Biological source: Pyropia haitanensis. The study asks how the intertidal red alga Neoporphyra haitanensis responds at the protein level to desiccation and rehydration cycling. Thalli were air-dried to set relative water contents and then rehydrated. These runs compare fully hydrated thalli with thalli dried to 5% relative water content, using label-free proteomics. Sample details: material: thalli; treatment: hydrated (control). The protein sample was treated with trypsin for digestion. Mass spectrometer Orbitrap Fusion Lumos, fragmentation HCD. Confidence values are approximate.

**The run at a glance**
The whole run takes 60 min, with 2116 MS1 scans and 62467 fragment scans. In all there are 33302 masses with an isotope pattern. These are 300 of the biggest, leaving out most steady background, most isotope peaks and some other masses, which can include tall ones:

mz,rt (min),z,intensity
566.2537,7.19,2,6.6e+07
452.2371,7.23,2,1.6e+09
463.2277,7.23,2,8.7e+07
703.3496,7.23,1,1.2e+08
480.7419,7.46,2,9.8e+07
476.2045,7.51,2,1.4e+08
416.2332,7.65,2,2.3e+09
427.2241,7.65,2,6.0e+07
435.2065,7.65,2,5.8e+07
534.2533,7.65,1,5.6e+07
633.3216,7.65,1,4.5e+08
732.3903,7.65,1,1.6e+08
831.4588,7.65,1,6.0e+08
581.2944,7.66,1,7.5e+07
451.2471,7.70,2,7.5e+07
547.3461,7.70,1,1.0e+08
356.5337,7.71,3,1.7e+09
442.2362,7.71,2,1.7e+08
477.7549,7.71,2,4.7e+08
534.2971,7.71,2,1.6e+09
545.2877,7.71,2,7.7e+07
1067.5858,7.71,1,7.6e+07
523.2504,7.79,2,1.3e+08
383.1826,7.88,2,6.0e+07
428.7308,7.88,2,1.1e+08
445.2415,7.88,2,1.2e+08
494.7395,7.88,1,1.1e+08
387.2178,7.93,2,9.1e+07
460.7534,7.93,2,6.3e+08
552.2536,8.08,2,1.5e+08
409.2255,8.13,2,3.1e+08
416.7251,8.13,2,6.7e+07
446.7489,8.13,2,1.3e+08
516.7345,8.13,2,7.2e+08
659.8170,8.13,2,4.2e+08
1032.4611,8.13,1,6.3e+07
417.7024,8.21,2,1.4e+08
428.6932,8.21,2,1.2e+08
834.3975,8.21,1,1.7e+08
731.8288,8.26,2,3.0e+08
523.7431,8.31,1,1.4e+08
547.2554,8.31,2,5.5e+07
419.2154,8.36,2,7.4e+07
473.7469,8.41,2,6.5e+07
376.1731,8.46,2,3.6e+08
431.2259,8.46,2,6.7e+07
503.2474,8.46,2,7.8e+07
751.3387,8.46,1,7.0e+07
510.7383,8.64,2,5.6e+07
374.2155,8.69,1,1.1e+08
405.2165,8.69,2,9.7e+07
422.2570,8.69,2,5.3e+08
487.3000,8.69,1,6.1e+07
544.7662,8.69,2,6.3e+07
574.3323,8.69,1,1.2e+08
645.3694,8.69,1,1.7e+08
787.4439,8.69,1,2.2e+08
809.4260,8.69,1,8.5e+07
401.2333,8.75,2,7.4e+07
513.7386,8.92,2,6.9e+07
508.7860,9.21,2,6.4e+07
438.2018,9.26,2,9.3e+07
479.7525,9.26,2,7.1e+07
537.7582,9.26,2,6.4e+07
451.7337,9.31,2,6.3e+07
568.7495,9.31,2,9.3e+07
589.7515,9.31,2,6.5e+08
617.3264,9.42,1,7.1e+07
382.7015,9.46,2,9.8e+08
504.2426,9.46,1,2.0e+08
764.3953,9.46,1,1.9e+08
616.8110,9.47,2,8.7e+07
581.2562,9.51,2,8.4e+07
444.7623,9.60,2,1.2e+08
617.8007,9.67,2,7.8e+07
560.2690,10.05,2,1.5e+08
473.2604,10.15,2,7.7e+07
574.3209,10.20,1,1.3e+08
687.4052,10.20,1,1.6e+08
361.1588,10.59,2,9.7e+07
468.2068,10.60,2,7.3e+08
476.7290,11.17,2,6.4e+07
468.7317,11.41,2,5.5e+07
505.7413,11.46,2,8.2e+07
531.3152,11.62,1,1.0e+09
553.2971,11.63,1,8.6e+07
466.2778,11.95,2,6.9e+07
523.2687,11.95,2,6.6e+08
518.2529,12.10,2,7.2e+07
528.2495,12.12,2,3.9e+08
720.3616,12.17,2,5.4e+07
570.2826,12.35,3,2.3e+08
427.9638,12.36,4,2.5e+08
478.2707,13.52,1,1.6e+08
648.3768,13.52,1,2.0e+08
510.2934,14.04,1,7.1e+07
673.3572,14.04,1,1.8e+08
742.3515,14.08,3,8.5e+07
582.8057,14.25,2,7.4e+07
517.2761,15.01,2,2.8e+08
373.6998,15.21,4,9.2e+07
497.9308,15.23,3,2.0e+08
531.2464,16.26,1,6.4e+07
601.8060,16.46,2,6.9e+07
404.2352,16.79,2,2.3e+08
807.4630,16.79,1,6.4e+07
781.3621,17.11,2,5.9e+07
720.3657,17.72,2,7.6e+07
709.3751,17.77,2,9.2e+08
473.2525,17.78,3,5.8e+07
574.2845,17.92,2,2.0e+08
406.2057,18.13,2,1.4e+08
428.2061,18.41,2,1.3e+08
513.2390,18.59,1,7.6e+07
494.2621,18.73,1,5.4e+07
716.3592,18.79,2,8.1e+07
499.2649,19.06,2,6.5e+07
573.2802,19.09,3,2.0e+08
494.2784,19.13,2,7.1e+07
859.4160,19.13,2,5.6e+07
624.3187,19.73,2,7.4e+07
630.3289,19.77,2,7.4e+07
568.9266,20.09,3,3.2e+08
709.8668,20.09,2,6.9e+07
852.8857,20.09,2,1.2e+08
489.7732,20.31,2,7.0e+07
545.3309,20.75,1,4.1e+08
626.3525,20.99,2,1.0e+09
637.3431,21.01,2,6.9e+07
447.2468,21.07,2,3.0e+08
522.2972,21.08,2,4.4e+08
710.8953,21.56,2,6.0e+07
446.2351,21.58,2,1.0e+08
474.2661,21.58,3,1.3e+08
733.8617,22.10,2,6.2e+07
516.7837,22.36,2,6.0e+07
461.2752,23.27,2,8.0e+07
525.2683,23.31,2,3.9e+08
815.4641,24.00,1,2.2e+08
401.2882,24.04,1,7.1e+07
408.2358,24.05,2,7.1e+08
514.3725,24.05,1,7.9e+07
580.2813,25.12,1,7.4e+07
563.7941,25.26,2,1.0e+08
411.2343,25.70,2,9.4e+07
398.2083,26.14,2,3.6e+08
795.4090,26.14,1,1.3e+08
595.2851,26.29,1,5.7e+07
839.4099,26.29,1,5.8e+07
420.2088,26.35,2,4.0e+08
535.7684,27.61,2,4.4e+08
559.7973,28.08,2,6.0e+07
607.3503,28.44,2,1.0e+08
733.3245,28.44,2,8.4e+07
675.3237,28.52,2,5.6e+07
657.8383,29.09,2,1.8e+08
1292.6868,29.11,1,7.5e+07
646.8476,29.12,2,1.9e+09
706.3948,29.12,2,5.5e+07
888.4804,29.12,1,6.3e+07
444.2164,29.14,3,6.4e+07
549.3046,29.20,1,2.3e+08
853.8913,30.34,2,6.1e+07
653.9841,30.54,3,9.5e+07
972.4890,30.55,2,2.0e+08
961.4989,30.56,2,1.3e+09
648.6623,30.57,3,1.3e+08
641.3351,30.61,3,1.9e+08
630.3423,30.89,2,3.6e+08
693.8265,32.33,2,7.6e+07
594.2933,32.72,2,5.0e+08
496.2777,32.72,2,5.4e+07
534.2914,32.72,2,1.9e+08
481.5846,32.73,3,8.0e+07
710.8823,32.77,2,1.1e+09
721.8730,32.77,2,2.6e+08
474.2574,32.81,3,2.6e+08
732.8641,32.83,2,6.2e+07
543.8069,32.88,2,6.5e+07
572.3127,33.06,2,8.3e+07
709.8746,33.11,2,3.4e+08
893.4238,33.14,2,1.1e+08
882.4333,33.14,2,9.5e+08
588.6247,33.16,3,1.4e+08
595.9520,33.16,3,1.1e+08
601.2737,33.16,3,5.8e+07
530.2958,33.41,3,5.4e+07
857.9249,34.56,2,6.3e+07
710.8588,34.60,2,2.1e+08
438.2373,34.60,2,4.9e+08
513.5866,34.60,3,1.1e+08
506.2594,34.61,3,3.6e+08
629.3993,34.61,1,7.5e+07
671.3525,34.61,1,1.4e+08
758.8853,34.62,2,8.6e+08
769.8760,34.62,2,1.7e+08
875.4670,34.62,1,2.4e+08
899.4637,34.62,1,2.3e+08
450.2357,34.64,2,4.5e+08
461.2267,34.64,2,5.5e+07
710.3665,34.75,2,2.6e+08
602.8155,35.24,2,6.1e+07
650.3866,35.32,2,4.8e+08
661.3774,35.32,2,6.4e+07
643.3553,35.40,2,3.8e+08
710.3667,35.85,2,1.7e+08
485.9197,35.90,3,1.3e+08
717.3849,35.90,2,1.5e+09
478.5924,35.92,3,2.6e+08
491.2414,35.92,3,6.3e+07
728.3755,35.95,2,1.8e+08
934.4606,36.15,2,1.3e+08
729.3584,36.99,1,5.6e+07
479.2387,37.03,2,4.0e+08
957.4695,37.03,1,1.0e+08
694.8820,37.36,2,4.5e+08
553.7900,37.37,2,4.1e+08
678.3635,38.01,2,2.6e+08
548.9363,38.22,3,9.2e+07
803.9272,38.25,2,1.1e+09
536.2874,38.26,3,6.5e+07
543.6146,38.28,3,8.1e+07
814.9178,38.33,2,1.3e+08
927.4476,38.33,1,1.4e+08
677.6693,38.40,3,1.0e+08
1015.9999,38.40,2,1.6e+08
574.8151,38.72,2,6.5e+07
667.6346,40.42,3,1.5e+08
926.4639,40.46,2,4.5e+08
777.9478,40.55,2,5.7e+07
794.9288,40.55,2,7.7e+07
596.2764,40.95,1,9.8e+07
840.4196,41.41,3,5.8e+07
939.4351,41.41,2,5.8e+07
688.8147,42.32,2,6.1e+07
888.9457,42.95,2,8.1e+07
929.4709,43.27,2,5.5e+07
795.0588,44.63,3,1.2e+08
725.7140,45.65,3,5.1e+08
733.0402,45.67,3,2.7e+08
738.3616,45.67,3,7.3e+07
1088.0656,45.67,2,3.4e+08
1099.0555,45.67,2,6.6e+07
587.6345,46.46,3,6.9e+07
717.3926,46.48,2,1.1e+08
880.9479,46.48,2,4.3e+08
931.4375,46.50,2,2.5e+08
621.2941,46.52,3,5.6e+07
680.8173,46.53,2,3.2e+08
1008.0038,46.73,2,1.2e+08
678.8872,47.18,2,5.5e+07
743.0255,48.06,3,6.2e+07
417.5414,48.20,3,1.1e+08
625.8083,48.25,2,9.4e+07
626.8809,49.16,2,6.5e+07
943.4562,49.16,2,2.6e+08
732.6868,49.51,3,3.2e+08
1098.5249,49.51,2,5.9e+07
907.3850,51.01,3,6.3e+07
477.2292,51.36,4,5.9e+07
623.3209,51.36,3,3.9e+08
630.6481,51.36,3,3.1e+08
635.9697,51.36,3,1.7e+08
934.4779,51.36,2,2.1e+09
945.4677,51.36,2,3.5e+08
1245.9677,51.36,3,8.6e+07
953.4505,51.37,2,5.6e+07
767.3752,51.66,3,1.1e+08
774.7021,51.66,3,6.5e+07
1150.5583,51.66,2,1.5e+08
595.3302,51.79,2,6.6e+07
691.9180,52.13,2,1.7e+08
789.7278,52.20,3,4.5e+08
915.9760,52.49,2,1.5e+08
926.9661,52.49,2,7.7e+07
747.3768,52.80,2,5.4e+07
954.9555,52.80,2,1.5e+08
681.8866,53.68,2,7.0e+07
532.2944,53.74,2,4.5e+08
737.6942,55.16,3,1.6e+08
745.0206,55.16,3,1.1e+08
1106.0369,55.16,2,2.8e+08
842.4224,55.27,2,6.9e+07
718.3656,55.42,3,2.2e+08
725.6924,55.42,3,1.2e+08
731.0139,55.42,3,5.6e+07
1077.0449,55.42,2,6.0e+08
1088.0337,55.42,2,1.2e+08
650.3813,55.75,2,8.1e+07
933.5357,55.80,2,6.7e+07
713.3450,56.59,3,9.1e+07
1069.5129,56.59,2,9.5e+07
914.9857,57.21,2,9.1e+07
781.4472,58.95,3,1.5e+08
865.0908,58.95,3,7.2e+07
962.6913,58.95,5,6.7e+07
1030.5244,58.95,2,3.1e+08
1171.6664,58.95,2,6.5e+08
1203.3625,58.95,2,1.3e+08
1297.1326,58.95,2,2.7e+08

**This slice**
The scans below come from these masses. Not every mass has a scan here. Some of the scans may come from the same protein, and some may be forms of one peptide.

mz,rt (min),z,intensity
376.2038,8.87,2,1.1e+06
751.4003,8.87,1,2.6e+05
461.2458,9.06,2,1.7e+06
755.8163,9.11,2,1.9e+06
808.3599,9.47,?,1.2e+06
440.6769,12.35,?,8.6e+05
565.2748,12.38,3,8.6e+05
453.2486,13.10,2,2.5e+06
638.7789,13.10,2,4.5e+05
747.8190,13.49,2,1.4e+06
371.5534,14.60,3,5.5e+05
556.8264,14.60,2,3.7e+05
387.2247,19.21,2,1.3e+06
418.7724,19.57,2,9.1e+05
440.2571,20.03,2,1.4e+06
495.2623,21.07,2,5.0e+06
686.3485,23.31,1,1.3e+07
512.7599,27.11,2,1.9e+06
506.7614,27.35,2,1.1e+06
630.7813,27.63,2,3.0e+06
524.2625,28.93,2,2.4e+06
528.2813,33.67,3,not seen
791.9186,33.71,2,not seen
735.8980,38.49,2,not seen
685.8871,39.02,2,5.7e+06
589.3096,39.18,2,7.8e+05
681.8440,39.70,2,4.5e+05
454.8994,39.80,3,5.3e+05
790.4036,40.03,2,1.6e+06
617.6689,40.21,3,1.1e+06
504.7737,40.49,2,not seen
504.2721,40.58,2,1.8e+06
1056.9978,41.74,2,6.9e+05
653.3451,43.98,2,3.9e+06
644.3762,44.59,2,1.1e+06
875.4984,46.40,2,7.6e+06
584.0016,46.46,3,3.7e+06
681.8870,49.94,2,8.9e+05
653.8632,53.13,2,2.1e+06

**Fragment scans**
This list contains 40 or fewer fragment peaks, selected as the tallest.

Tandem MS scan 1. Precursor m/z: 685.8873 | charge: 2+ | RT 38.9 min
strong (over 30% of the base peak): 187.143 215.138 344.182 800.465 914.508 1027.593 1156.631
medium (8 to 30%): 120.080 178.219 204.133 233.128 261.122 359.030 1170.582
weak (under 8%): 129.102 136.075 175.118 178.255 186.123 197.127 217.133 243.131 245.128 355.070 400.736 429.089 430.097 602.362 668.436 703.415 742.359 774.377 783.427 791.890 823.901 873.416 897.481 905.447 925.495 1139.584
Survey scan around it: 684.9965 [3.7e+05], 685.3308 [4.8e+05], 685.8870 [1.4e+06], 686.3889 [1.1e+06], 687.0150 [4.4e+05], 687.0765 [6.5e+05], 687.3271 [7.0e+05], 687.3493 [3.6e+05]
Suggested sequence: TLEINPTNSIIR
ID confidence: 0.99
Other candidates: none in contention
Source protein: Heat shock protein 90-2 (W0IAD1, Pyropia haitanensis)
Marked peaks: {"175.118": "y(1)", "602.362": "y(5)", "703.415": "y(6)", "800.465": "y(7)", "400.736": "y(7)^2", "914.508": "y(8)", "1027.593": "y(9)", "1156.631": "y(10)", "215.138": "b(2)", "344.182": "b(3)", "897.481": "y(8)-NH3", "197.127": "b(2)-H2O", "187.143": "a(2)"}

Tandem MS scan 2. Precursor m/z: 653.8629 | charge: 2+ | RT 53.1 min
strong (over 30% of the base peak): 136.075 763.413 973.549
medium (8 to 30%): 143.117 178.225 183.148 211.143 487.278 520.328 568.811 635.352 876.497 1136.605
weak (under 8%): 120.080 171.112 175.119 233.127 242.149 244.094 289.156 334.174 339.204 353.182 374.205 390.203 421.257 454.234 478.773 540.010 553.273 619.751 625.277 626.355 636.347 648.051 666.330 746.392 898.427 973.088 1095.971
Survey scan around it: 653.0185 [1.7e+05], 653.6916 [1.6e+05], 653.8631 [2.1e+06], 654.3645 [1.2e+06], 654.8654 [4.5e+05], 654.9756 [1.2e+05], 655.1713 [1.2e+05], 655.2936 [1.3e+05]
Suggested sequence: GIYPLQDVFVR
ID confidence: 0.99
Other candidates: none in contention
Source protein: Uncharacterized protein (I4F81_004530, A0ACC3BW64, Pyropia yezoensis)
Marked peaks: {"175.119": "y(1)", "421.257": "y(3)", "520.328": "y(4)", "635.352": "y(5)", "763.413": "y(6)", "876.497": "y(7)", "973.549": "y(8)", "487.278": "y(8)^2", "1136.605": "y(9)", "568.811": "y(9)^2", "171.112": "b(2)", "334.174": "b(3)", "746.392": "y(6)-NH3", "143.117": "a(2)", "183.148": "PL-CO internal", "211.143": "PL internal", "242.149": "LQ internal", "244.094": "QD internal", "339.204": "PLQ internal", "374.205": "IYP internal", "454.234": "PLQD internal", "120.080": "immonium F", "136.075": "immonium Y"}

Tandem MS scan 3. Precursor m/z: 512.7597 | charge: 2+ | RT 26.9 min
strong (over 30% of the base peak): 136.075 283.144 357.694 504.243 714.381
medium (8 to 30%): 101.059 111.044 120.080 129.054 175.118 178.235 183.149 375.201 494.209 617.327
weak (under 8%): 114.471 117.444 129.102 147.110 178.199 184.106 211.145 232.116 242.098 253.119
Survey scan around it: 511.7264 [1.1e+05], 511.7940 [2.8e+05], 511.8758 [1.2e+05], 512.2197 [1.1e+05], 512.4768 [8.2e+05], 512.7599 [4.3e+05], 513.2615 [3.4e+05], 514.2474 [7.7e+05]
Suggested sequence: FYPIEAER
ID confidence: 0.99
Other candidates: none in contention
Source protein: a variant or close relative of Uncharacterized protein (I4F81_004446, A0ACC3BWF7, Pyropia yezoensis)
Marked peaks: {"175.118": "y(1)", "375.201": "y(3)", "504.243": "y(4)", "617.327": "y(5)", "714.381": "y(6)", "357.694": "y(6)^2", "283.144": "a(2)", "183.149": "PI-CO internal", "211.145": "PI internal", "120.080": "immonium F", "136.075": "immonium Y"}

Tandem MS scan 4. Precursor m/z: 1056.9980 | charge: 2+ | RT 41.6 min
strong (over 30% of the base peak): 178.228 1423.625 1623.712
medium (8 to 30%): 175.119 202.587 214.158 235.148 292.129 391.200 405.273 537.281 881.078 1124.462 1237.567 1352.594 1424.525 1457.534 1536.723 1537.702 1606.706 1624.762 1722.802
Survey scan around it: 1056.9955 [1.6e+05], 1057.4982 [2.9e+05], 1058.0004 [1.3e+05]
Suggested sequence: VYQVSLADLNNDEDQAYR
ID confidence: 0.99
Other candidates: none in contention
Source protein: Uncharacterized protein (I4F81_004530, A0ACC3BW64, Pyropia yezoensis)
Marked peaks: {"175.119": "y(1)", "537.281": "y(4)", "1124.462": "y(9)", "1237.567": "y(10)", "1352.594": "y(11)", "1423.625": "y(12)", "1536.723": "y(13)", "1623.712": "y(14)", "1722.802": "y(15)", "391.200": "b(3)", "1606.706": "y(14)-NH3", "235.148": "a(2)", "292.129": "YQ internal"}

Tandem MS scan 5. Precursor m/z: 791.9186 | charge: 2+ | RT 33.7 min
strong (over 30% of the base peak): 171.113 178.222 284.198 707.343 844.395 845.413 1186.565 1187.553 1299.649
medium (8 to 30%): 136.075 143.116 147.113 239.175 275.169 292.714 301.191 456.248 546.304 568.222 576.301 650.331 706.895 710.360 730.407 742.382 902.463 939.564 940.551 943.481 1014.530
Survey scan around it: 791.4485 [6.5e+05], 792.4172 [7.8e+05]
Suggested sequence: VAILGDAVHMTEAQK
ID confidence: 0.99
Other candidates: none in contention
Source protein: Uncharacterized protein (I4F81_011237, A0ACC3CFW6, Pyropia yezoensis)
Marked peaks: {"147.113": "y(1)", "275.169": "y(2)", "576.301": "y(5)", "707.343": "y(6)", "844.395": "y(7)", "943.481": "y(8)", "1186.565": "y(11)", "1299.649": "y(12)", "650.331": "y(12)^2", "742.382": "y(14)^2", "171.113": "b(2)", "284.198": "b(3)", "710.360": "b(14)-NH3^2", "143.116": "a(2)"}

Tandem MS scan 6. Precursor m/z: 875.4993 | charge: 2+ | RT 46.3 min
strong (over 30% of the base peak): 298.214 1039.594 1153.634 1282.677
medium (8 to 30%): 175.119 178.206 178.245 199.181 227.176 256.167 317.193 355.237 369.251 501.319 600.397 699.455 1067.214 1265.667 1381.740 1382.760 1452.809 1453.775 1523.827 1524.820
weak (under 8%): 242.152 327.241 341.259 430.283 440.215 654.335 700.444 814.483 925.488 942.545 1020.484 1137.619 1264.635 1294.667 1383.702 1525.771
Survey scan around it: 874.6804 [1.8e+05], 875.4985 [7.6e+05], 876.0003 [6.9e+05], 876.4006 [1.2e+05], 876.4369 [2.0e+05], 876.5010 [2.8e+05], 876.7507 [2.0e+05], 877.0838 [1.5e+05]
Suggested sequence: IIAAVENPQDVVAIAAR
ID confidence: 0.99
Other candidates: none in contention
Source protein: Uncharacterized protein (I4F81_003867, A0ACC3BUK1, Pyropia yezoensis)
Marked peaks: {"175.119": "y(1)", "317.193": "y(3)", "430.283": "y(4)", "501.319": "y(5)", "699.455": "y(7)", "814.483": "y(8)", "942.545": "y(9)", "1039.594": "y(10)", "1153.634": "y(11)", "1282.677": "y(12)", "1381.740": "y(13)", "1452.809": "y(14)", "1523.827": "y(15)", "227.176": "b(2)", "298.214": "b(3)", "369.251": "b(4)", "1265.667": "y(12)-NH3", "199.181": "a(2)", "341.259": "a(4)", "242.152": "AAV internal", "256.167": "IAA internal", "355.237": "IAAV internal", "440.215": "VENP internal", "1524.820": "y(15)+i"}

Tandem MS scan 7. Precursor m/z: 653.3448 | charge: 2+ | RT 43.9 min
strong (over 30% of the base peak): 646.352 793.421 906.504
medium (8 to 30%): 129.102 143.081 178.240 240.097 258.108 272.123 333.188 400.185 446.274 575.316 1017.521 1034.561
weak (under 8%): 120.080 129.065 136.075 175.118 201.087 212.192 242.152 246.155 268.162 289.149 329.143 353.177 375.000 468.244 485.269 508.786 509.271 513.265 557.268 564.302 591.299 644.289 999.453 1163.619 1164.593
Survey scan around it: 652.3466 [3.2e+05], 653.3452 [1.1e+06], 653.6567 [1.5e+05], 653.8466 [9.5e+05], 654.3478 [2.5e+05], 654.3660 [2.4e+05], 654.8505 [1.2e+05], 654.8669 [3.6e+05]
Suggested sequence: AAEQLFAEISAR
ID confidence: 0.99
Other candidates: none in contention
Source protein: Uncharacterized protein (I4F81_004446, A0ACC3BWF7, Pyropia yezoensis)
Marked peaks: {"175.118": "y(1)", "246.155": "y(2)", "333.188": "y(3)", "446.274": "y(4)", "575.316": "y(5)", "646.352": "y(6)", "793.421": "y(7)", "906.504": "y(8)", "1034.561": "y(9)", "1163.619": "y(10)", "143.081": "b(2)", "272.123": "b(3)", "400.185": "b(4)", "513.265": "b(5)", "1017.521": "y(9)-NH3", "508.786": "y(9)-H2O^2", "509.271": "y(9)-NH3^2", "485.269": "a(5)", "201.087": "AE internal", "240.097": "EQ-H2O internal", "242.152": "QL internal", "258.108": "EQ internal", "329.143": "AEQ internal", "120.080": "immonium F"}

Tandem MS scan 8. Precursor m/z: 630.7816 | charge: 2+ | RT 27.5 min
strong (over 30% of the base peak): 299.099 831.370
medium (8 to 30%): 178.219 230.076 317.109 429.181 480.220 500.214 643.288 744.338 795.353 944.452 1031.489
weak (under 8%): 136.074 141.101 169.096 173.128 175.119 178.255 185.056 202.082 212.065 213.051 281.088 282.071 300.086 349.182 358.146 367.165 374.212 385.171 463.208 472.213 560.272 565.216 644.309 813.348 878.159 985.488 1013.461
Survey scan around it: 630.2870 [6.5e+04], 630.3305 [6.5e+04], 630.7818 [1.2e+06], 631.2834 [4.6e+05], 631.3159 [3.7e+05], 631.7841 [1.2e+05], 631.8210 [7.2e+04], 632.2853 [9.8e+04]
Suggested sequence: DNSLSTYMSSR
ID confidence: 0.99
Other candidates: none in contention
Source protein: Heat shock protein 90-2 (W0IAD1, Pyropia haitanensis)
Marked peaks: {"175.119": "y(1)", "349.182": "y(3)", "480.220": "y(4)", "643.288": "y(5)", "744.338": "y(6)", "831.370": "y(7)", "944.452": "y(8)", "1031.489": "y(9)", "230.076": "b(2)", "317.109": "b(3)", "813.348": "y(7)-H2O", "1013.461": "y(9)-H2O", "212.065": "b(2)-H2O", "213.051": "b(2)-NH3", "299.099": "b(3)-H2O", "300.086": "b(3)-NH3", "202.082": "a(2)", "136.074": "immonium Y"}

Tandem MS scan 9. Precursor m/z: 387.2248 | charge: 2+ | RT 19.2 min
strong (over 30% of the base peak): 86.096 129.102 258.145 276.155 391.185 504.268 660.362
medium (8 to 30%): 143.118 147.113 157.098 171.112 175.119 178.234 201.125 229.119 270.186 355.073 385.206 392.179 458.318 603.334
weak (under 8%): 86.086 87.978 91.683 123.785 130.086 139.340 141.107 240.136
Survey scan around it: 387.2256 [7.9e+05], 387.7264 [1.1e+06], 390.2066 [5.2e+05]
Suggested sequence: LGVLDEK
ID confidence: 0.99
Other candidates: none in contention
Source protein: Uncharacterized protein (I4F81_011696, A0ACC3CGJ1, Pyropia yezoensis)
Marked peaks: {"147.113": "y(1)", "276.155": "y(2)", "391.185": "y(3)", "504.268": "y(4)", "603.334": "y(5)", "660.362": "y(6)", "171.112": "b(2)", "270.186": "b(3)", "129.102": "y(1)-H2O", "130.086": "y(1)-NH3", "258.145": "y(2)-H2O", "143.118": "a(2)", "157.098": "GV internal", "201.125": "LD-CO internal", "229.119": "LD internal", "385.206": "GVLD internal", "86.096": "immonium L/I"}

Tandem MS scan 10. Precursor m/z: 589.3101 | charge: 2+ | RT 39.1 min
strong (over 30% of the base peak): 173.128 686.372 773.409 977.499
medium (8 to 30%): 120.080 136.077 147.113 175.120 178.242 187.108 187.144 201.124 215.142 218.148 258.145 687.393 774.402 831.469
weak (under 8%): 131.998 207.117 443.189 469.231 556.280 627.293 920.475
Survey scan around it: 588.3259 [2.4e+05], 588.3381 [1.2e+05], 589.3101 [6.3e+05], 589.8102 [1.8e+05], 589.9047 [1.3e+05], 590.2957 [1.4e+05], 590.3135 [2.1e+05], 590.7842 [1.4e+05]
Suggested sequence: SLGFSPEELAK
ID confidence: 0.99
Other candidates: none in contention
Source protein: Uncharacterized protein (I4F81_004446, A0ACC3BWF7, Pyropia yezoensis)
Marked peaks: {"147.113": "y(1)", "218.148": "y(2)", "686.372": "y(6)", "773.409": "y(7)", "920.475": "y(8)", "977.499": "y(9)", "201.124": "b(2)", "258.145": "b(3)", "173.128": "a(2)", "469.231": "PEEL internal", "120.080": "immonium F"}

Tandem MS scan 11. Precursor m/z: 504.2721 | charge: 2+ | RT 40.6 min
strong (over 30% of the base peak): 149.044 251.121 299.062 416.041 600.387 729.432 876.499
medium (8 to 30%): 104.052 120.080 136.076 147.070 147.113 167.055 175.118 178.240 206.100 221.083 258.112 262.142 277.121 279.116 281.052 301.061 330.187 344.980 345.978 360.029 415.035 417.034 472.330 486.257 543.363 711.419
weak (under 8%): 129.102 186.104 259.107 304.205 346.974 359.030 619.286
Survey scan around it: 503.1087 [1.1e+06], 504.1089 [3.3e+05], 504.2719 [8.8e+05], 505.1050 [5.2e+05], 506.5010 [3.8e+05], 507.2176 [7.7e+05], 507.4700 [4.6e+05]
Suggested sequence: MFEGAALLR
ID confidence: 0.99
Other candidates: none in contention
Source protein: Uncharacterized protein (I4F81_011696, A0ACC3CGJ1, Pyropia yezoensis)
Marked peaks: {"175.118": "y(1)", "472.330": "y(4)", "543.363": "y(5)", "600.387": "y(6)", "729.432": "y(7)", "876.499": "y(8)", "279.116": "b(2)", "711.419": "y(7)-H2O", "251.121": "a(2)", "259.107": "FE-H2O internal", "277.121": "FE internal", "104.052": "immonium M", "120.080": "immonium F"}

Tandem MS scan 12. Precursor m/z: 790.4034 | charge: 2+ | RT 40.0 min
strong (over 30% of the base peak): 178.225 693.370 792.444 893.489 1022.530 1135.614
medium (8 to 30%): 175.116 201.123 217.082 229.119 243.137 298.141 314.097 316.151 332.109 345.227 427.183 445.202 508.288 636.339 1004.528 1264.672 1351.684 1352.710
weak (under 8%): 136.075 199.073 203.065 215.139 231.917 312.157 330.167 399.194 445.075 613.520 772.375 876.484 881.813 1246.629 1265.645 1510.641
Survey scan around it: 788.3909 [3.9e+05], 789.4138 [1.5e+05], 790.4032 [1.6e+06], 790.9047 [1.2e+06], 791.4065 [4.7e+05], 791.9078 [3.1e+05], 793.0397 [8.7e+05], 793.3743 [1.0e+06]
Suggested sequence: LDSELETVGQYGLR
ID confidence: 0.99
Other candidates: none in contention
Source protein: Uncharacterized protein (I4F81_011696, A0ACC3CGJ1, Pyropia yezoensis)
Marked peaks: {"175.116": "y(1)", "345.227": "y(3)", "508.288": "y(4)", "636.339": "y(5)", "693.370": "y(6)", "792.444": "y(7)", "893.489": "y(8)", "1022.530": "y(9)", "1135.614": "y(10)", "1264.672": "y(11)", "1351.684": "y(12)", "229.119": "b(2)", "316.151": "b(3)", "1004.528": "y(9)-H2O", "1246.629": "y(11)-H2O", "298.141": "b(3)-H2O", "427.183": "b(4)-H2O", "201.123": "a(2)", "199.073": "SE-H2O internal", "215.139": "EL-CO internal", "217.082": "SE internal", "243.137": "EL internal", "312.157": "SEL-H2O internal", "314.097": "DSE-H2O internal", "330.167": "SEL internal", "332.109": "DSE internal", "136.075": "immonium Y"}

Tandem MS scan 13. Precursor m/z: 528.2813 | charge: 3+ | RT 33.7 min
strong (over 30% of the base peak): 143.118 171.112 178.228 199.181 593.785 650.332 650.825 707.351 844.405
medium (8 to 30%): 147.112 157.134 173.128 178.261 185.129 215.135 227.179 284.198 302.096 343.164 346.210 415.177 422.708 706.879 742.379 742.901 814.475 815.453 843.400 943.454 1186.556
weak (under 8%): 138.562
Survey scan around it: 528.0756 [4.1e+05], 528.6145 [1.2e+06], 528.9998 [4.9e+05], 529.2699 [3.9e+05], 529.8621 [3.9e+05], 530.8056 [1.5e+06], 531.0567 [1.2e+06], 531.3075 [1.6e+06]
The same neutral mass as scan 5, in a different charge state and at about the same time. Shared peaks include scan 5's b(2), b(3), y(1), y(6), y(7), y(11), y(12)^2 and y(14)^2.
Suggested sequence: VAILGDAVHMTEAQK
ID confidence: 0.99
Other candidates: none in contention
Source protein: Uncharacterized protein (I4F81_011237, A0ACC3CFW6, Pyropia yezoensis)
Marked peaks: {"147.112": "y(1)", "346.210": "y(3)", "707.351": "y(6)", "844.405": "y(7)", "422.708": "y(7)^2", "943.454": "y(8)", "1186.556": "y(11)", "593.785": "y(11)^2", "650.332": "y(12)^2", "742.379": "y(14)^2", "171.112": "b(2)", "284.198": "b(3)", "143.118": "a(2)", "157.134": "AI-CO internal", "185.129": "AI internal", "199.181": "IL-CO internal", "227.179": "IL internal", "343.164": "GDAV internal"}

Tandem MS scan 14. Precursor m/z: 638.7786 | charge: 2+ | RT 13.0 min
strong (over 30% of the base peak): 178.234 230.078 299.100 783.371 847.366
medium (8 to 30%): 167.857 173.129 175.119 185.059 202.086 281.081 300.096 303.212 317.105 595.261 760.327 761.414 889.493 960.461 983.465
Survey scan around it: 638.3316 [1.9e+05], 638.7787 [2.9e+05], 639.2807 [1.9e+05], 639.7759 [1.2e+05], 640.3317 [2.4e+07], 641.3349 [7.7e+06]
Relative to scan 8, the neutral mass is about 15.99 Da heavier. Shared peaks include scan 8's b(2), b(3) and y(1). Moved by the same mass: scan 8's y(6) to 760.327, y(7) to 847.366, y(8) to 960.461.
Suggested sequence: DNSLSTYM(+15.99)SSR
ID confidence: 0.99
Other candidates: none in contention
Source protein: Heat shock protein 90-2 (W0IAD1, Pyropia haitanensis)
Marked peaks: {"175.119": "y(1)", "760.327": "y(6)", "847.366": "y(7)", "960.461": "y(8)", "230.078": "b(2)", "317.105": "b(3)", "299.100": "b(3)-H2O"}

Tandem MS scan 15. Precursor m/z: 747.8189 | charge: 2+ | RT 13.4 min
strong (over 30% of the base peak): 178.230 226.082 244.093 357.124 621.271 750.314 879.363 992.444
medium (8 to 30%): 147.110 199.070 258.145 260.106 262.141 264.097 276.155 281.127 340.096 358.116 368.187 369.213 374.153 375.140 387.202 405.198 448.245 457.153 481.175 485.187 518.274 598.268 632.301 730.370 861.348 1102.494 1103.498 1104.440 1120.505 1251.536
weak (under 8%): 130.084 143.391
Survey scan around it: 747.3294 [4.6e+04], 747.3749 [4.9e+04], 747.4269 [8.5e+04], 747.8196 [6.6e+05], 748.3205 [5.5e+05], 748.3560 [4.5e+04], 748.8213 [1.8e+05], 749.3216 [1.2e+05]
Suggested sequence: ENMQLEESEEEK
ID confidence: 0.99
Other candidates: none in contention
Source protein: Heat shock protein 90-2 (W0IAD1, Pyropia haitanensis)
Marked peaks: {"147.110": "y(1)", "276.155": "y(2)", "405.198": "y(3)", "621.271": "y(5)", "750.314": "y(6)", "879.363": "y(7)", "992.444": "y(8)", "1120.505": "y(9)", "1251.536": "y(10)", "244.093": "b(2)", "375.140": "b(3)", "130.084": "y(1)-NH3", "258.145": "y(2)-H2O", "861.348": "y(7)-H2O", "1102.494": "y(9)-H2O", "226.082": "b(2)-H2O", "357.124": "b(3)-H2O", "485.187": "b(4)-H2O", "598.268": "b(5)-H2O", "260.106": "MQ internal"}

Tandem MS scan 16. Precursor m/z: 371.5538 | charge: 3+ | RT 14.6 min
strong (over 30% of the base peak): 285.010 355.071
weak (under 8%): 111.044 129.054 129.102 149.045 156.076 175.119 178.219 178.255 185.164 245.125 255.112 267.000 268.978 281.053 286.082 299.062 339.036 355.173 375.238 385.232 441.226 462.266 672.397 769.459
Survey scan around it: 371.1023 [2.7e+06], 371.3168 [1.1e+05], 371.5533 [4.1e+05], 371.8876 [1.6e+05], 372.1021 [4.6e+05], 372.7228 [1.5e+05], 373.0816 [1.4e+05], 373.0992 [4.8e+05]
Suggested sequence: TNKPPISLSR
ID confidence: 0.90
Other candidates: none in contention
Source protein: Uncharacterized protein (I4F81_005827, A0ACC3BYX8, Pyropia yezoensis)
Marked peaks: {"175.119": "y(1)", "375.238": "y(3)", "462.266": "y(4)", "672.397": "y(6)", "769.459": "y(7)", "385.232": "y(7)^2", "245.125": "y(2)-NH3"}

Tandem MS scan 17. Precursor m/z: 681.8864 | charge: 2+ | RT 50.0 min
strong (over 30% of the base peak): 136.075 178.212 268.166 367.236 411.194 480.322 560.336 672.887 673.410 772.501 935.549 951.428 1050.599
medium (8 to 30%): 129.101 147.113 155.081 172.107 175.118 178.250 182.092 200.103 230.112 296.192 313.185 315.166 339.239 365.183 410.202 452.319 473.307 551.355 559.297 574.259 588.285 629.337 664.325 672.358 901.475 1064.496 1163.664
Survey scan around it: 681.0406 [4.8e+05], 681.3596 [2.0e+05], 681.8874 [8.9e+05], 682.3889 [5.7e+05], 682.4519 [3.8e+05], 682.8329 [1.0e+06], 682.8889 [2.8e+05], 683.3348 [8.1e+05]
Suggested sequence: QALDYVLSLNVK
ID confidence: 0.99
Other candidates: none in contention
Source protein: Uncharacterized protein (I4F81_011696, A0ACC3CGJ1, Pyropia yezoensis)
Marked peaks: {"147.113": "y(1)", "473.307": "y(4)", "560.336": "y(5)", "772.501": "y(7)", "935.549": "y(8)", "1050.599": "y(9)", "1163.664": "y(10)", "200.103": "b(2)", "313.185": "b(3)", "129.101": "y(1)-H2O", "182.092": "b(2)-H2O", "410.202": "b(4)-H2O", "411.194": "b(4)-NH3", "574.259": "b(5)-NH3", "172.107": "a(2)", "672.887": "parent-H2O^2", "315.166": "SLN internal", "136.075": "immonium Y"}

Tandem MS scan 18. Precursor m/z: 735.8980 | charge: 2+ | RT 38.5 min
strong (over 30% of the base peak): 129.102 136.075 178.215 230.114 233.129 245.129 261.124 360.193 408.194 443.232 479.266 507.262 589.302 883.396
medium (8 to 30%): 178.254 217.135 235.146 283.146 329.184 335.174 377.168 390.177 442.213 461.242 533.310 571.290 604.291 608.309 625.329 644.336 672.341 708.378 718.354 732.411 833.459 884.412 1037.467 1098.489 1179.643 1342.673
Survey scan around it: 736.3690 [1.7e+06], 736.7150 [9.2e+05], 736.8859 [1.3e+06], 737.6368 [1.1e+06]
Suggested sequence: KYDAFLASDSIIK
ID confidence: 0.90
Other candidates: none in contention
Source protein: Uncharacterized protein (I4F81_011237, A0ACC3CFW6, Pyropia yezoensis)
Marked peaks: {"1179.643": "y(11)", "1342.673": "y(12)", "1098.489": "b(10)", "129.102": "y(1)-H2O", "136.075": "immonium Y"}

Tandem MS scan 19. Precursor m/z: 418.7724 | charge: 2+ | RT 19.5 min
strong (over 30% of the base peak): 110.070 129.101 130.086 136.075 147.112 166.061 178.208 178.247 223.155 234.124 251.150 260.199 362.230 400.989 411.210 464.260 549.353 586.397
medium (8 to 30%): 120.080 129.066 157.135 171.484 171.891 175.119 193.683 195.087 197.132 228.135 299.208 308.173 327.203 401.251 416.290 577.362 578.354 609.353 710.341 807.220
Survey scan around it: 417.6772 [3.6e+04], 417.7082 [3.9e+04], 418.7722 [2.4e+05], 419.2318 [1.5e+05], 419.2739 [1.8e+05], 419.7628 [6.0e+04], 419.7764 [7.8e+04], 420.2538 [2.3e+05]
Suggested sequence: LHGIGVIK
ID confidence: 0.90
Other candidates: none in contention
Source protein: Uncharacterized protein (I4F81_004446, A0ACC3BWF7, Pyropia yezoensis)
Marked peaks: {"147.112": "y(1)", "260.199": "y(2)", "416.290": "y(4)", "586.397": "y(6)", "362.230": "y(7)^2", "251.150": "b(2)", "308.173": "b(3)", "129.101": "y(1)-H2O", "130.086": "y(1)-NH3", "223.155": "a(2)", "195.087": "HG internal", "228.135": "GIG internal", "327.203": "GIGV internal", "110.070": "immonium H"}

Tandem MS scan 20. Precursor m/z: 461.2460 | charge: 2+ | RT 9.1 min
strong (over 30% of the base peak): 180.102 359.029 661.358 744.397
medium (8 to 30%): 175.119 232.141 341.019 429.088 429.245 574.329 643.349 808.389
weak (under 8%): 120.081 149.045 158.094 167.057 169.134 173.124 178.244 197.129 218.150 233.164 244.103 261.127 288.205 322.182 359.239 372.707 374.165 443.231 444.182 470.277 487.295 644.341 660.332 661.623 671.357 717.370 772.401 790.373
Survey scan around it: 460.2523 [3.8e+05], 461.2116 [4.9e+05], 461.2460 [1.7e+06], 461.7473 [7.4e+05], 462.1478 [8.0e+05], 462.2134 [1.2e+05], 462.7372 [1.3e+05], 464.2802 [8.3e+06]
Suggested sequence: IM(+15.99)SSQALR
ID confidence: 0.99
Other candidates: none in contention
Source protein: Heat shock protein 90-2 (W0IAD1, Pyropia haitanensis)
Marked peaks: {"175.119": "y(1)", "288.205": "y(2)", "359.239": "y(3)", "487.295": "y(4)", "574.329": "y(5)", "661.358": "y(6)", "808.389": "y(7)", "261.127": "b(2)", "158.094": "y(1)-NH3", "470.277": "y(4)-NH3", "643.349": "y(6)-H2O", "644.341": "y(6)-NH3", "322.182": "y(6)-H2O^2", "744.397": "y(7)-CH4SO", "790.373": "y(7)-H2O", "197.129": "b(2)-CH4SO", "429.245": "parent-CH4SO^2", "374.165": "SSQA internal"}

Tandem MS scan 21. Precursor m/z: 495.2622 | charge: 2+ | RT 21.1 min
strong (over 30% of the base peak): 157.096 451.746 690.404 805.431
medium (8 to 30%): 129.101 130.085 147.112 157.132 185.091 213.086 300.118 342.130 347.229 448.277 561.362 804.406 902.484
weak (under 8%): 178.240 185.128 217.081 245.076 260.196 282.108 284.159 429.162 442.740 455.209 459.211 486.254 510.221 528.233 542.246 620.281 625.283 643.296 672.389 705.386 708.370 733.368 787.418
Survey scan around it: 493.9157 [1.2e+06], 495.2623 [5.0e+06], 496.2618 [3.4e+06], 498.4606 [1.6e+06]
Suggested sequence: SPDELTSLK
ID confidence: 0.99
Other candidates: none in contention
Source protein: Heat shock protein 90-2 (W0IAD1, Pyropia haitanensis)
Marked peaks: {"147.112": "y(1)", "260.196": "y(2)", "347.229": "y(3)", "448.277": "y(4)", "561.362": "y(5)", "690.404": "y(6)", "805.431": "y(7)", "902.484": "y(8)", "451.746": "y(8)^2", "185.091": "b(2)", "300.118": "b(3)", "429.162": "b(4)", "542.246": "b(5)", "643.296": "b(6)", "129.101": "y(1)-H2O", "130.085": "y(1)-NH3", "672.389": "y(6)-H2O", "787.418": "y(7)-H2O", "442.740": "y(8)-H2O^2", "282.108": "b(3)-H2O", "625.283": "b(6)-H2O", "157.096": "a(2)", "486.254": "parent-H2O^2", "213.086": "PD internal", "217.081": "DE-CO internal", "245.076": "DE internal", "342.130": "PDE internal", "459.211": "DELT internal"}

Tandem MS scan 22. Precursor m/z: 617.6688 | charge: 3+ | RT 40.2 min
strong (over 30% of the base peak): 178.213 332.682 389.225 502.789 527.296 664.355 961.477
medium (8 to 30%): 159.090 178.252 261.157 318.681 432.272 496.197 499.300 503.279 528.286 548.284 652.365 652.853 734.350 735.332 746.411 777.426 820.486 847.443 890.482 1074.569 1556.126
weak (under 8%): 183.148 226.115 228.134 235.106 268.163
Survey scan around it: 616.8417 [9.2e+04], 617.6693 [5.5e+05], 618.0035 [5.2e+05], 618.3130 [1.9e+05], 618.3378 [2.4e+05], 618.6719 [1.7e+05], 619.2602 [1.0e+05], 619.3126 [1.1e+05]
Suggested sequence: RVDGVHLINLGETWNK
ID confidence: 0.99
Other candidates: none in contention
Source protein: Uncharacterized protein (I4F81_003867, A0ACC3BUK1, Pyropia yezoensis)
Marked peaks: {"261.157": "y(2)", "548.284": "y(4)", "734.350": "y(6)", "847.443": "y(7)", "961.477": "y(8)", "1074.569": "y(9)", "527.296": "b(5)", "664.355": "b(6)", "332.682": "b(6)^2", "389.225": "b(7)^2", "502.789": "b(9)^2", "652.365": "b(12)^2", "499.300": "a(5)", "228.134": "IN internal", "159.090": "immonium W"}

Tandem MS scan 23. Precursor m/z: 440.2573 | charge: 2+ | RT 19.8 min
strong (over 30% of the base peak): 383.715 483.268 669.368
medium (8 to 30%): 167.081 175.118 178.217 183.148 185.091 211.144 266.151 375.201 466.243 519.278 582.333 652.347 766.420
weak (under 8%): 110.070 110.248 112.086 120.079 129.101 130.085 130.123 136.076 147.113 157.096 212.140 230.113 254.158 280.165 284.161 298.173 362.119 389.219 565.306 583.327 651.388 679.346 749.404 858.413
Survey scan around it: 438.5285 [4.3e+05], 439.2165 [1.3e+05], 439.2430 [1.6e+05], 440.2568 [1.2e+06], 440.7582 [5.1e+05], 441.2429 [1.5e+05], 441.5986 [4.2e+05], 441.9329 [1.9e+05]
Suggested sequence: LPSVPRPN
ID confidence: 0.99
Other candidates: none in contention
Source protein: Uncharacterized protein (I4F81_011237, A0ACC3CFW6, Pyropia yezoensis)
Marked peaks: {"230.113": "y(2)", "483.268": "y(4)", "582.333": "y(5)", "669.368": "y(6)", "766.420": "y(7)", "383.715": "y(7)^2", "211.144": "b(2)", "298.173": "b(3)", "466.243": "y(4)-NH3", "565.306": "y(5)-NH3", "652.347": "y(6)-NH3", "375.201": "y(7)-NH3^2", "280.165": "b(3)-H2O", "183.148": "a(2)", "157.096": "PS-CO internal", "167.081": "PS-H2O internal", "185.091": "PS internal", "266.151": "PSV-H2O internal", "284.161": "PSV internal", "112.086": "immonium R-NH3"}

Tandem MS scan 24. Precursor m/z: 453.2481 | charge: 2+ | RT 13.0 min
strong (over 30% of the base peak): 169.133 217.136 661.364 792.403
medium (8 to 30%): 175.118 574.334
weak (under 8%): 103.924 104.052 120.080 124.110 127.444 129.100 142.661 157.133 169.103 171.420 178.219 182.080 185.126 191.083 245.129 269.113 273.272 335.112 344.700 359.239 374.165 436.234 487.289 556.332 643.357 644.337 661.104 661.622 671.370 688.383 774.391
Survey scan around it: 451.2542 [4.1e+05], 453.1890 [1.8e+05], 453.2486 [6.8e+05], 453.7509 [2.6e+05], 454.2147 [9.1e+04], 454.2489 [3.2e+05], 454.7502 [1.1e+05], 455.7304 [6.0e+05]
Against scan 20, this peptide measures about 16.00 Da lighter. Shared peaks include scan 20's y(1), y(3), y(4), y(5) and y(6). Moved by the same mass: that scan's b(2) to 245.129, y(7) to 792.403.
Suggested sequence: IMSSQALR
ID confidence: 0.99
Other candidates: none in contention
Source protein: Heat shock protein 90-2 (W0IAD1, Pyropia haitanensis)
Marked peaks: {"175.118": "y(1)", "359.239": "y(3)", "487.289": "y(4)", "574.334": "y(5)", "661.364": "y(6)", "792.403": "y(7)", "245.129": "b(2)", "643.357": "y(6)-H2O", "644.337": "y(6)-NH3", "774.391": "y(7)-H2O", "217.136": "a(2)", "157.133": "AL-CO internal", "185.126": "AL internal", "374.165": "SSQA internal", "104.052": "immonium M"}

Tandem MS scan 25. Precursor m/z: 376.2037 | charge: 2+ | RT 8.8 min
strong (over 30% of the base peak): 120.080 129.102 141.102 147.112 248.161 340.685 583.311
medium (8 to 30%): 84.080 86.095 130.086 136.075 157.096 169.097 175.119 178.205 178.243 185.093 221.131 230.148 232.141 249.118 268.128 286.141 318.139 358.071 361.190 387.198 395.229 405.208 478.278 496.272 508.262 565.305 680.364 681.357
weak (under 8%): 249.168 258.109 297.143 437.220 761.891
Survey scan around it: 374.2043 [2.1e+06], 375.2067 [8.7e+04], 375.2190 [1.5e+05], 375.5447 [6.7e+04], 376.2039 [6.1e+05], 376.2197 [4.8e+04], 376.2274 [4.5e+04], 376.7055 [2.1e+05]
Suggested sequence: APSTFTK
ID confidence: 0.99
Other candidates: none in contention
Source protein: Uncharacterized protein (I4F81_004530, A0ACC3BW64, Pyropia yezoensis)
Marked peaks: {"147.112": "y(1)", "248.161": "y(2)", "395.229": "y(3)", "496.272": "y(4)", "583.311": "y(5)", "680.364": "y(6)", "340.685": "y(6)^2", "169.097": "b(2)", "129.102": "y(1)-H2O", "130.086": "y(1)-NH3", "230.148": "y(2)-H2O", "565.305": "y(5)-H2O", "141.102": "a(2)", "157.096": "PS-CO internal", "185.093": "PS internal", "268.128": "PST-H2O internal", "286.141": "PST internal", "84.080": "immonium K-NH3", "120.080": "immonium F"}

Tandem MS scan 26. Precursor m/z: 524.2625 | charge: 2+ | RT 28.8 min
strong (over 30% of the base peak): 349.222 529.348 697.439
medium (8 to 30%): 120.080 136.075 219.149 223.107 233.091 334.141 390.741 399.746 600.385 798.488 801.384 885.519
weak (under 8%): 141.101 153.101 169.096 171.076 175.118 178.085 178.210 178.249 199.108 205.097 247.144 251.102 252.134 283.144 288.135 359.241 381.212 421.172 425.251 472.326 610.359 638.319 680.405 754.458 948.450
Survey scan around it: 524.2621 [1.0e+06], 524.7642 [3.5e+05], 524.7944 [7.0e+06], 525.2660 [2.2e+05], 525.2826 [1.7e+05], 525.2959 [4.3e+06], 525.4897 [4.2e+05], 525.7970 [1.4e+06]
Suggested sequence: VFYEQFSK
ID confidence: 0.98
Other candidates: none in contention
Source protein: Heat shock protein 90-2 (W0IAD1, Pyropia haitanensis)
Marked peaks: {"381.212": "y(3)", "638.319": "y(5)", "801.384": "y(6)", "948.450": "y(7)", "247.144": "b(2)", "219.149": "a(2)", "120.080": "immonium F", "136.075": "immonium Y"}

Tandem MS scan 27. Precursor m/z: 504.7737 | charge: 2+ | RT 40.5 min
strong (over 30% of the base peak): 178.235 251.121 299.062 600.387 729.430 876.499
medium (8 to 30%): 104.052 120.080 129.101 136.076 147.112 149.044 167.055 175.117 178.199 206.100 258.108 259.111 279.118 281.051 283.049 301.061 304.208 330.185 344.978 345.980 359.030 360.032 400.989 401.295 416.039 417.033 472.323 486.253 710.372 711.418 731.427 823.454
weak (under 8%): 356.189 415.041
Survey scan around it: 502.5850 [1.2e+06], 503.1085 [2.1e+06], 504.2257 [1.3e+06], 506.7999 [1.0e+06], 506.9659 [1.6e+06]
Suggested sequence: MFEGAALLR isolated at M+1
ID confidence: 0.99
Other candidates: none in contention
Source protein: Uncharacterized protein (I4F81_011696, A0ACC3CGJ1, Pyropia yezoensis)
Marked peaks: {"175.117": "y(1)", "472.323": "y(4)", "600.387": "y(6)", "729.430": "y(7)", "876.499": "y(8)", "279.118": "b(2)", "711.418": "y(7)-H2O", "251.121": "a(2)", "258.108": "EGA internal", "104.052": "immonium M", "120.080": "immonium F"}

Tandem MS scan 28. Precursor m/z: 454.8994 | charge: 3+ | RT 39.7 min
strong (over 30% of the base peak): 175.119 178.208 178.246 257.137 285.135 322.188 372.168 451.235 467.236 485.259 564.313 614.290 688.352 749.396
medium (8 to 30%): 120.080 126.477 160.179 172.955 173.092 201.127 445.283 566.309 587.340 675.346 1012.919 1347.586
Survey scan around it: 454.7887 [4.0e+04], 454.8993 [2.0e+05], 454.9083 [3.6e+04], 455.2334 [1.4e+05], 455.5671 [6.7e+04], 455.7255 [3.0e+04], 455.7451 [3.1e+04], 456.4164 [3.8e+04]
Suggested sequence: HFSLEGQLEFR
ID confidence: 0.99
Other candidates: none in contention
Source protein: Heat shock protein 90-2 (W0IAD1, Pyropia haitanensis)
Marked peaks: {"175.119": "y(1)", "322.188": "y(2)", "451.235": "y(3)", "564.313": "y(4)", "749.396": "y(6)", "285.135": "b(2)", "372.168": "b(3)", "614.290": "b(5)", "675.346": "y(5)-NH3", "467.236": "b(4)-H2O", "257.137": "a(2)", "120.080": "immonium F"}

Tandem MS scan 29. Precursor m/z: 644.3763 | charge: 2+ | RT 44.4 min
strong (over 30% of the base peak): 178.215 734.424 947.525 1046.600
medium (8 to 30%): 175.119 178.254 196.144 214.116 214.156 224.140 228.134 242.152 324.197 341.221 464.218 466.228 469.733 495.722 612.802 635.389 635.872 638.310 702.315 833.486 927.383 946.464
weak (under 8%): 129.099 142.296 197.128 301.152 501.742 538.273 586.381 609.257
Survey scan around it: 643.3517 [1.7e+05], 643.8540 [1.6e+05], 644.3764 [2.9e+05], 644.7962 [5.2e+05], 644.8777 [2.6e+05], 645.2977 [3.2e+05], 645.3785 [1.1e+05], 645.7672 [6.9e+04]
Suggested sequence: QLVNVPSYLVR
ID confidence: 0.99
Other candidates: none in contention
Source protein: Uncharacterized protein (I4F81_011696, A0ACC3CGJ1, Pyropia yezoensis)
Marked peaks: {"175.119": "y(1)", "734.424": "y(6)", "833.486": "y(7)", "947.525": "y(8)", "1046.600": "y(9)", "242.152": "b(2)", "341.221": "b(3)", "224.140": "b(2)-H2O", "324.197": "b(3)-NH3", "214.156": "a(2)", "635.872": "parent-NH3^2", "197.128": "VP internal"}

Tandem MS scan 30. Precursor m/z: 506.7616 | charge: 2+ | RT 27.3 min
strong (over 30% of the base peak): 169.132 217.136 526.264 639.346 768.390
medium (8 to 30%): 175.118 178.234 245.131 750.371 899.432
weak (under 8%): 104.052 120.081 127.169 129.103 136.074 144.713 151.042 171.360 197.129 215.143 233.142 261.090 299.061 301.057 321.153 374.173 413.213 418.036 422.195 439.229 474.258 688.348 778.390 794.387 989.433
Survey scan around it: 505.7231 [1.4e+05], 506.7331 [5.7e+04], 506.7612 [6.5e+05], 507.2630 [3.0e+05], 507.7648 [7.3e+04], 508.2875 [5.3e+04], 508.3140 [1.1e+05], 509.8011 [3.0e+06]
Suggested sequence: LMEISTYR
ID confidence: 0.99
Other candidates: none in contention
Source protein: Small ribosomal subunit protein uS13c (rps13, M9PQY9, Pyropia haitanensis)
Marked peaks: {"175.118": "y(1)", "439.229": "y(3)", "526.264": "y(4)", "639.346": "y(5)", "768.390": "y(6)", "899.432": "y(7)", "245.131": "b(2)", "374.173": "b(3)", "321.153": "y(2)-NH3", "750.371": "y(6)-H2O", "217.136": "a(2)", "261.090": "ME internal", "104.052": "immonium M", "136.074": "immonium Y"}

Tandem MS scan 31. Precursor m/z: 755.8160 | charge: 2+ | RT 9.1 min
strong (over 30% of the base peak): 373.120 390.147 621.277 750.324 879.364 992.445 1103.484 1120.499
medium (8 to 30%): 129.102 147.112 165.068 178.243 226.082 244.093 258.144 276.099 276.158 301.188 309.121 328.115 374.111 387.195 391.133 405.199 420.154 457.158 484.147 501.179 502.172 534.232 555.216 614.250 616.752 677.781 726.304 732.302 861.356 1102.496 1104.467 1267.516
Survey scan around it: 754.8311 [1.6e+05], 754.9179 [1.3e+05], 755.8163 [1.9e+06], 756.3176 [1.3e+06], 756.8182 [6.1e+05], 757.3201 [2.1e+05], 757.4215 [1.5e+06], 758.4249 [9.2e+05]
Against scan 15, the neutral mass is about 15.99 Da heavier. Shared peaks include scan 15's y(1), y(2), y(3), y(5), y(6), y(7), y(8) and y(9). Moved by the same mass: scan 15's b(3) to 391.133, y(10) to 1267.516.
Suggested sequence: ENM(+15.99)QLEESEEEK
ID confidence: 0.99
Other candidates: none in contention
Source protein: Heat shock protein 90-2 (W0IAD1, Pyropia haitanensis)
Marked peaks: {"147.112": "y(1)", "276.158": "y(2)", "405.199": "y(3)", "534.232": "y(4)", "621.277": "y(5)", "750.324": "y(6)", "879.364": "y(7)", "992.445": "y(8)", "1120.499": "y(9)", "1267.516": "y(10)", "244.093": "b(2)", "391.133": "b(3)", "129.102": "y(1)-H2O", "258.144": "y(2)-H2O", "387.195": "y(3)-H2O", "732.302": "y(6)-H2O", "861.356": "y(7)-H2O", "1102.496": "y(9)-H2O", "1103.484": "y(9)-NH3", "226.082": "b(2)-H2O", "373.120": "b(3)-H2O", "501.179": "b(4)-H2O", "614.250": "b(5)-H2O", "390.147": "NM(+15.99)Q internal"}

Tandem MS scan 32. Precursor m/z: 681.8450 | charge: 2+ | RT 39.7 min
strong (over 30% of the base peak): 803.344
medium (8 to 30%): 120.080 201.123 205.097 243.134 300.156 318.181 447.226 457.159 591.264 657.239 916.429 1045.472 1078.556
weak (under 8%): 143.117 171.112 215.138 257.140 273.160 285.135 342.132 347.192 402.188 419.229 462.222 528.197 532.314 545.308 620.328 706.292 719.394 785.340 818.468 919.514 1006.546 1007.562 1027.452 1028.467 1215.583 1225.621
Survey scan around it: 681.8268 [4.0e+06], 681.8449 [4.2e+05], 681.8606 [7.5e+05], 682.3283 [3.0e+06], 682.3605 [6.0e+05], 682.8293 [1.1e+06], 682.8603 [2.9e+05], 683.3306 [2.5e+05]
Suggested sequence: HFSLEGQLEFR
ID confidence: 0.60
Other candidates: other, probability 0.40
Source protein: Heat shock protein 90-2 (W0IAD1, Pyropia haitanensis), if the peptide is right
Marked peaks: {"1078.556": "y(9)", "1225.621": "y(10)", "285.135": "b(2)", "257.140": "a(2)", "120.080": "immonium F"}
Looks chimeric with: FGIEIPDEDAEK/2 at m/z 681.83, with b(2) 205.097, b(3) 318.181, y(3) 347.192, b(4) 447.226, y(4) 462.222, y(5) 591.264, y(6) 706.292, y(7) 803.344, y(8) 916.429, y(9) 1045.472

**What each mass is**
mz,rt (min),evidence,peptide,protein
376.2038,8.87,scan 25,APSTFTK,Uncharacterized protein (A0ACC3BW64)
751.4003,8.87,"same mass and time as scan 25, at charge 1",APSTFTK,Uncharacterized protein (A0ACC3BW64)
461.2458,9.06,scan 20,IM(+15.99)SSQALR,Heat shock protein 90-2 (W0IAD1)
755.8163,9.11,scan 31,ENM(+15.99)QLEESEEEK,Heat shock protein 90-2 (W0IAD1)
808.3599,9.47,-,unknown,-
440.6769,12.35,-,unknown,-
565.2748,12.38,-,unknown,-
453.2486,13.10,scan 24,IMSSQALR,Heat shock protein 90-2 (W0IAD1)
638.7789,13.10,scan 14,DNSLSTYM(+15.99)SSR,Heat shock protein 90-2 (W0IAD1)
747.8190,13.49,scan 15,ENMQLEESEEEK,Heat shock protein 90-2 (W0IAD1)
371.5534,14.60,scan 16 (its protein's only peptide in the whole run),TNKPPISLSR,Uncharacterized protein (A0ACC3BYX8) (rests on one peptide)
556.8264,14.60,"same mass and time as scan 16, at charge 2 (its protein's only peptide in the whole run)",TNKPPISLSR,Uncharacterized protein (A0ACC3BYX8) (rests on one peptide)
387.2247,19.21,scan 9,LGVLDEK,Uncharacterized protein (A0ACC3CGJ1)
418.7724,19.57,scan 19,LHGIGVIK,Uncharacterized protein (A0ACC3BWF7)
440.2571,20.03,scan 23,LPSVPRPN,Uncharacterized protein (A0ACC3CFW6)
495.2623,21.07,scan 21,SPDELTSLK,Heat shock protein 90-2 (W0IAD1)
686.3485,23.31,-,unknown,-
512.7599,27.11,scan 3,FYPIEAER,a variant or close relative of Uncharacterized protein (A0ACC3BWF7)
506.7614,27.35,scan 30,LMEISTYR,rps13
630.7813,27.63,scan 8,DNSLSTYMSSR,Heat shock protein 90-2 (W0IAD1)
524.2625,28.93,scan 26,VFYEQFSK,Heat shock protein 90-2 (W0IAD1)
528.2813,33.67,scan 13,VAILGDAVHMTEAQK,Uncharacterized protein (A0ACC3CFW6)
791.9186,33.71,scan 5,VAILGDAVHMTEAQK,Uncharacterized protein (A0ACC3CFW6)
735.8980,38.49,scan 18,KYDAFLASDSIIK,Uncharacterized protein (A0ACC3CFW6)
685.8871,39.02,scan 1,TLEINPTNSIIR,Heat shock protein 90-2 (W0IAD1)
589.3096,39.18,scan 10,SLGFSPEELAK,Uncharacterized protein (A0ACC3BWF7)
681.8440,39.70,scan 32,HFSLEGQLEFR (uncertain),"Heat shock protein 90-2 (W0IAD1), if the peptide is right"
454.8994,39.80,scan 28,HFSLEGQLEFR,Heat shock protein 90-2 (W0IAD1)
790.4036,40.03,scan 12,LDSELETVGQYGLR,Uncharacterized protein (A0ACC3CGJ1)
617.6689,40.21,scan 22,RVDGVHLINLGETWNK,Uncharacterized protein (A0ACC3BUK1)
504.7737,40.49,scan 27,MFEGAALLR isolated at M+1,Uncharacterized protein (A0ACC3CGJ1)
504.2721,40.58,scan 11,MFEGAALLR,Uncharacterized protein (A0ACC3CGJ1)
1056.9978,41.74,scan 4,VYQVSLADLNNDEDQAYR,Uncharacterized protein (A0ACC3BW64)
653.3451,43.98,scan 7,AAEQLFAEISAR,Uncharacterized protein (A0ACC3BWF7)
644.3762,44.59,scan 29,QLVNVPSYLVR,Uncharacterized protein (A0ACC3CGJ1)
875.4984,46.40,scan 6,IIAAVENPQDVVAIAAR,Uncharacterized protein (A0ACC3BUK1)
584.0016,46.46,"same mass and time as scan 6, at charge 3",IIAAVENPQDVVAIAAR,Uncharacterized protein (A0ACC3BUK1)
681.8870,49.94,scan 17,QALDYVLSLNVK,Uncharacterized protein (A0ACC3CGJ1)
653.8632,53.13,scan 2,GIYPLQDVFVR,Uncharacterized protein (A0ACC3BW64)

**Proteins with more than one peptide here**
- Scans 1, 8, 14, 15, 20, 21, 24, 26, 28 and 31: 7 peptides of Heat shock protein 90-2 (W0IAD1, Pyropia haitanensis). These scans cover residues 354-364, 462-469, 496-504, 573-584, 639-657 and 659-670 of its 760 residues. Scan 32 may belong here too.
- Scans 2, 4 and 25: 3 peptides of Uncharacterized protein (I4F81_004530, A0ACC3BW64, Pyropia yezoensis). These scans cover residues 14-20, 45-62 and 183-193 of its 243 residues.
- Scans 3, 7, 10 and 19: 4 peptides of Uncharacterized protein (I4F81_004446, A0ACC3BWF7, Pyropia yezoensis) or of its close relatives.
- Scans 5, 13, 18 and 23: 3 peptides of Uncharacterized protein (I4F81_011237, A0ACC3CFW6, Pyropia yezoensis). These scans cover residues 55-62, 65-79 and 106-118 of its 217 residues.
- Scans 6 and 22: 2 peptides of Uncharacterized protein (I4F81_003867, A0ACC3BUK1, Pyropia yezoensis). These scans cover residues 41-56 and 63-79 of its 299 residues.
- Scans 9, 11, 12, 17, 27 and 29: 5 peptides of Uncharacterized protein (I4F81_011696, A0ACC3CGJ1, Pyropia yezoensis). These scans cover residues 24-37, 70-78, 83-89, 91-102 and 139-149 of its 194 residues.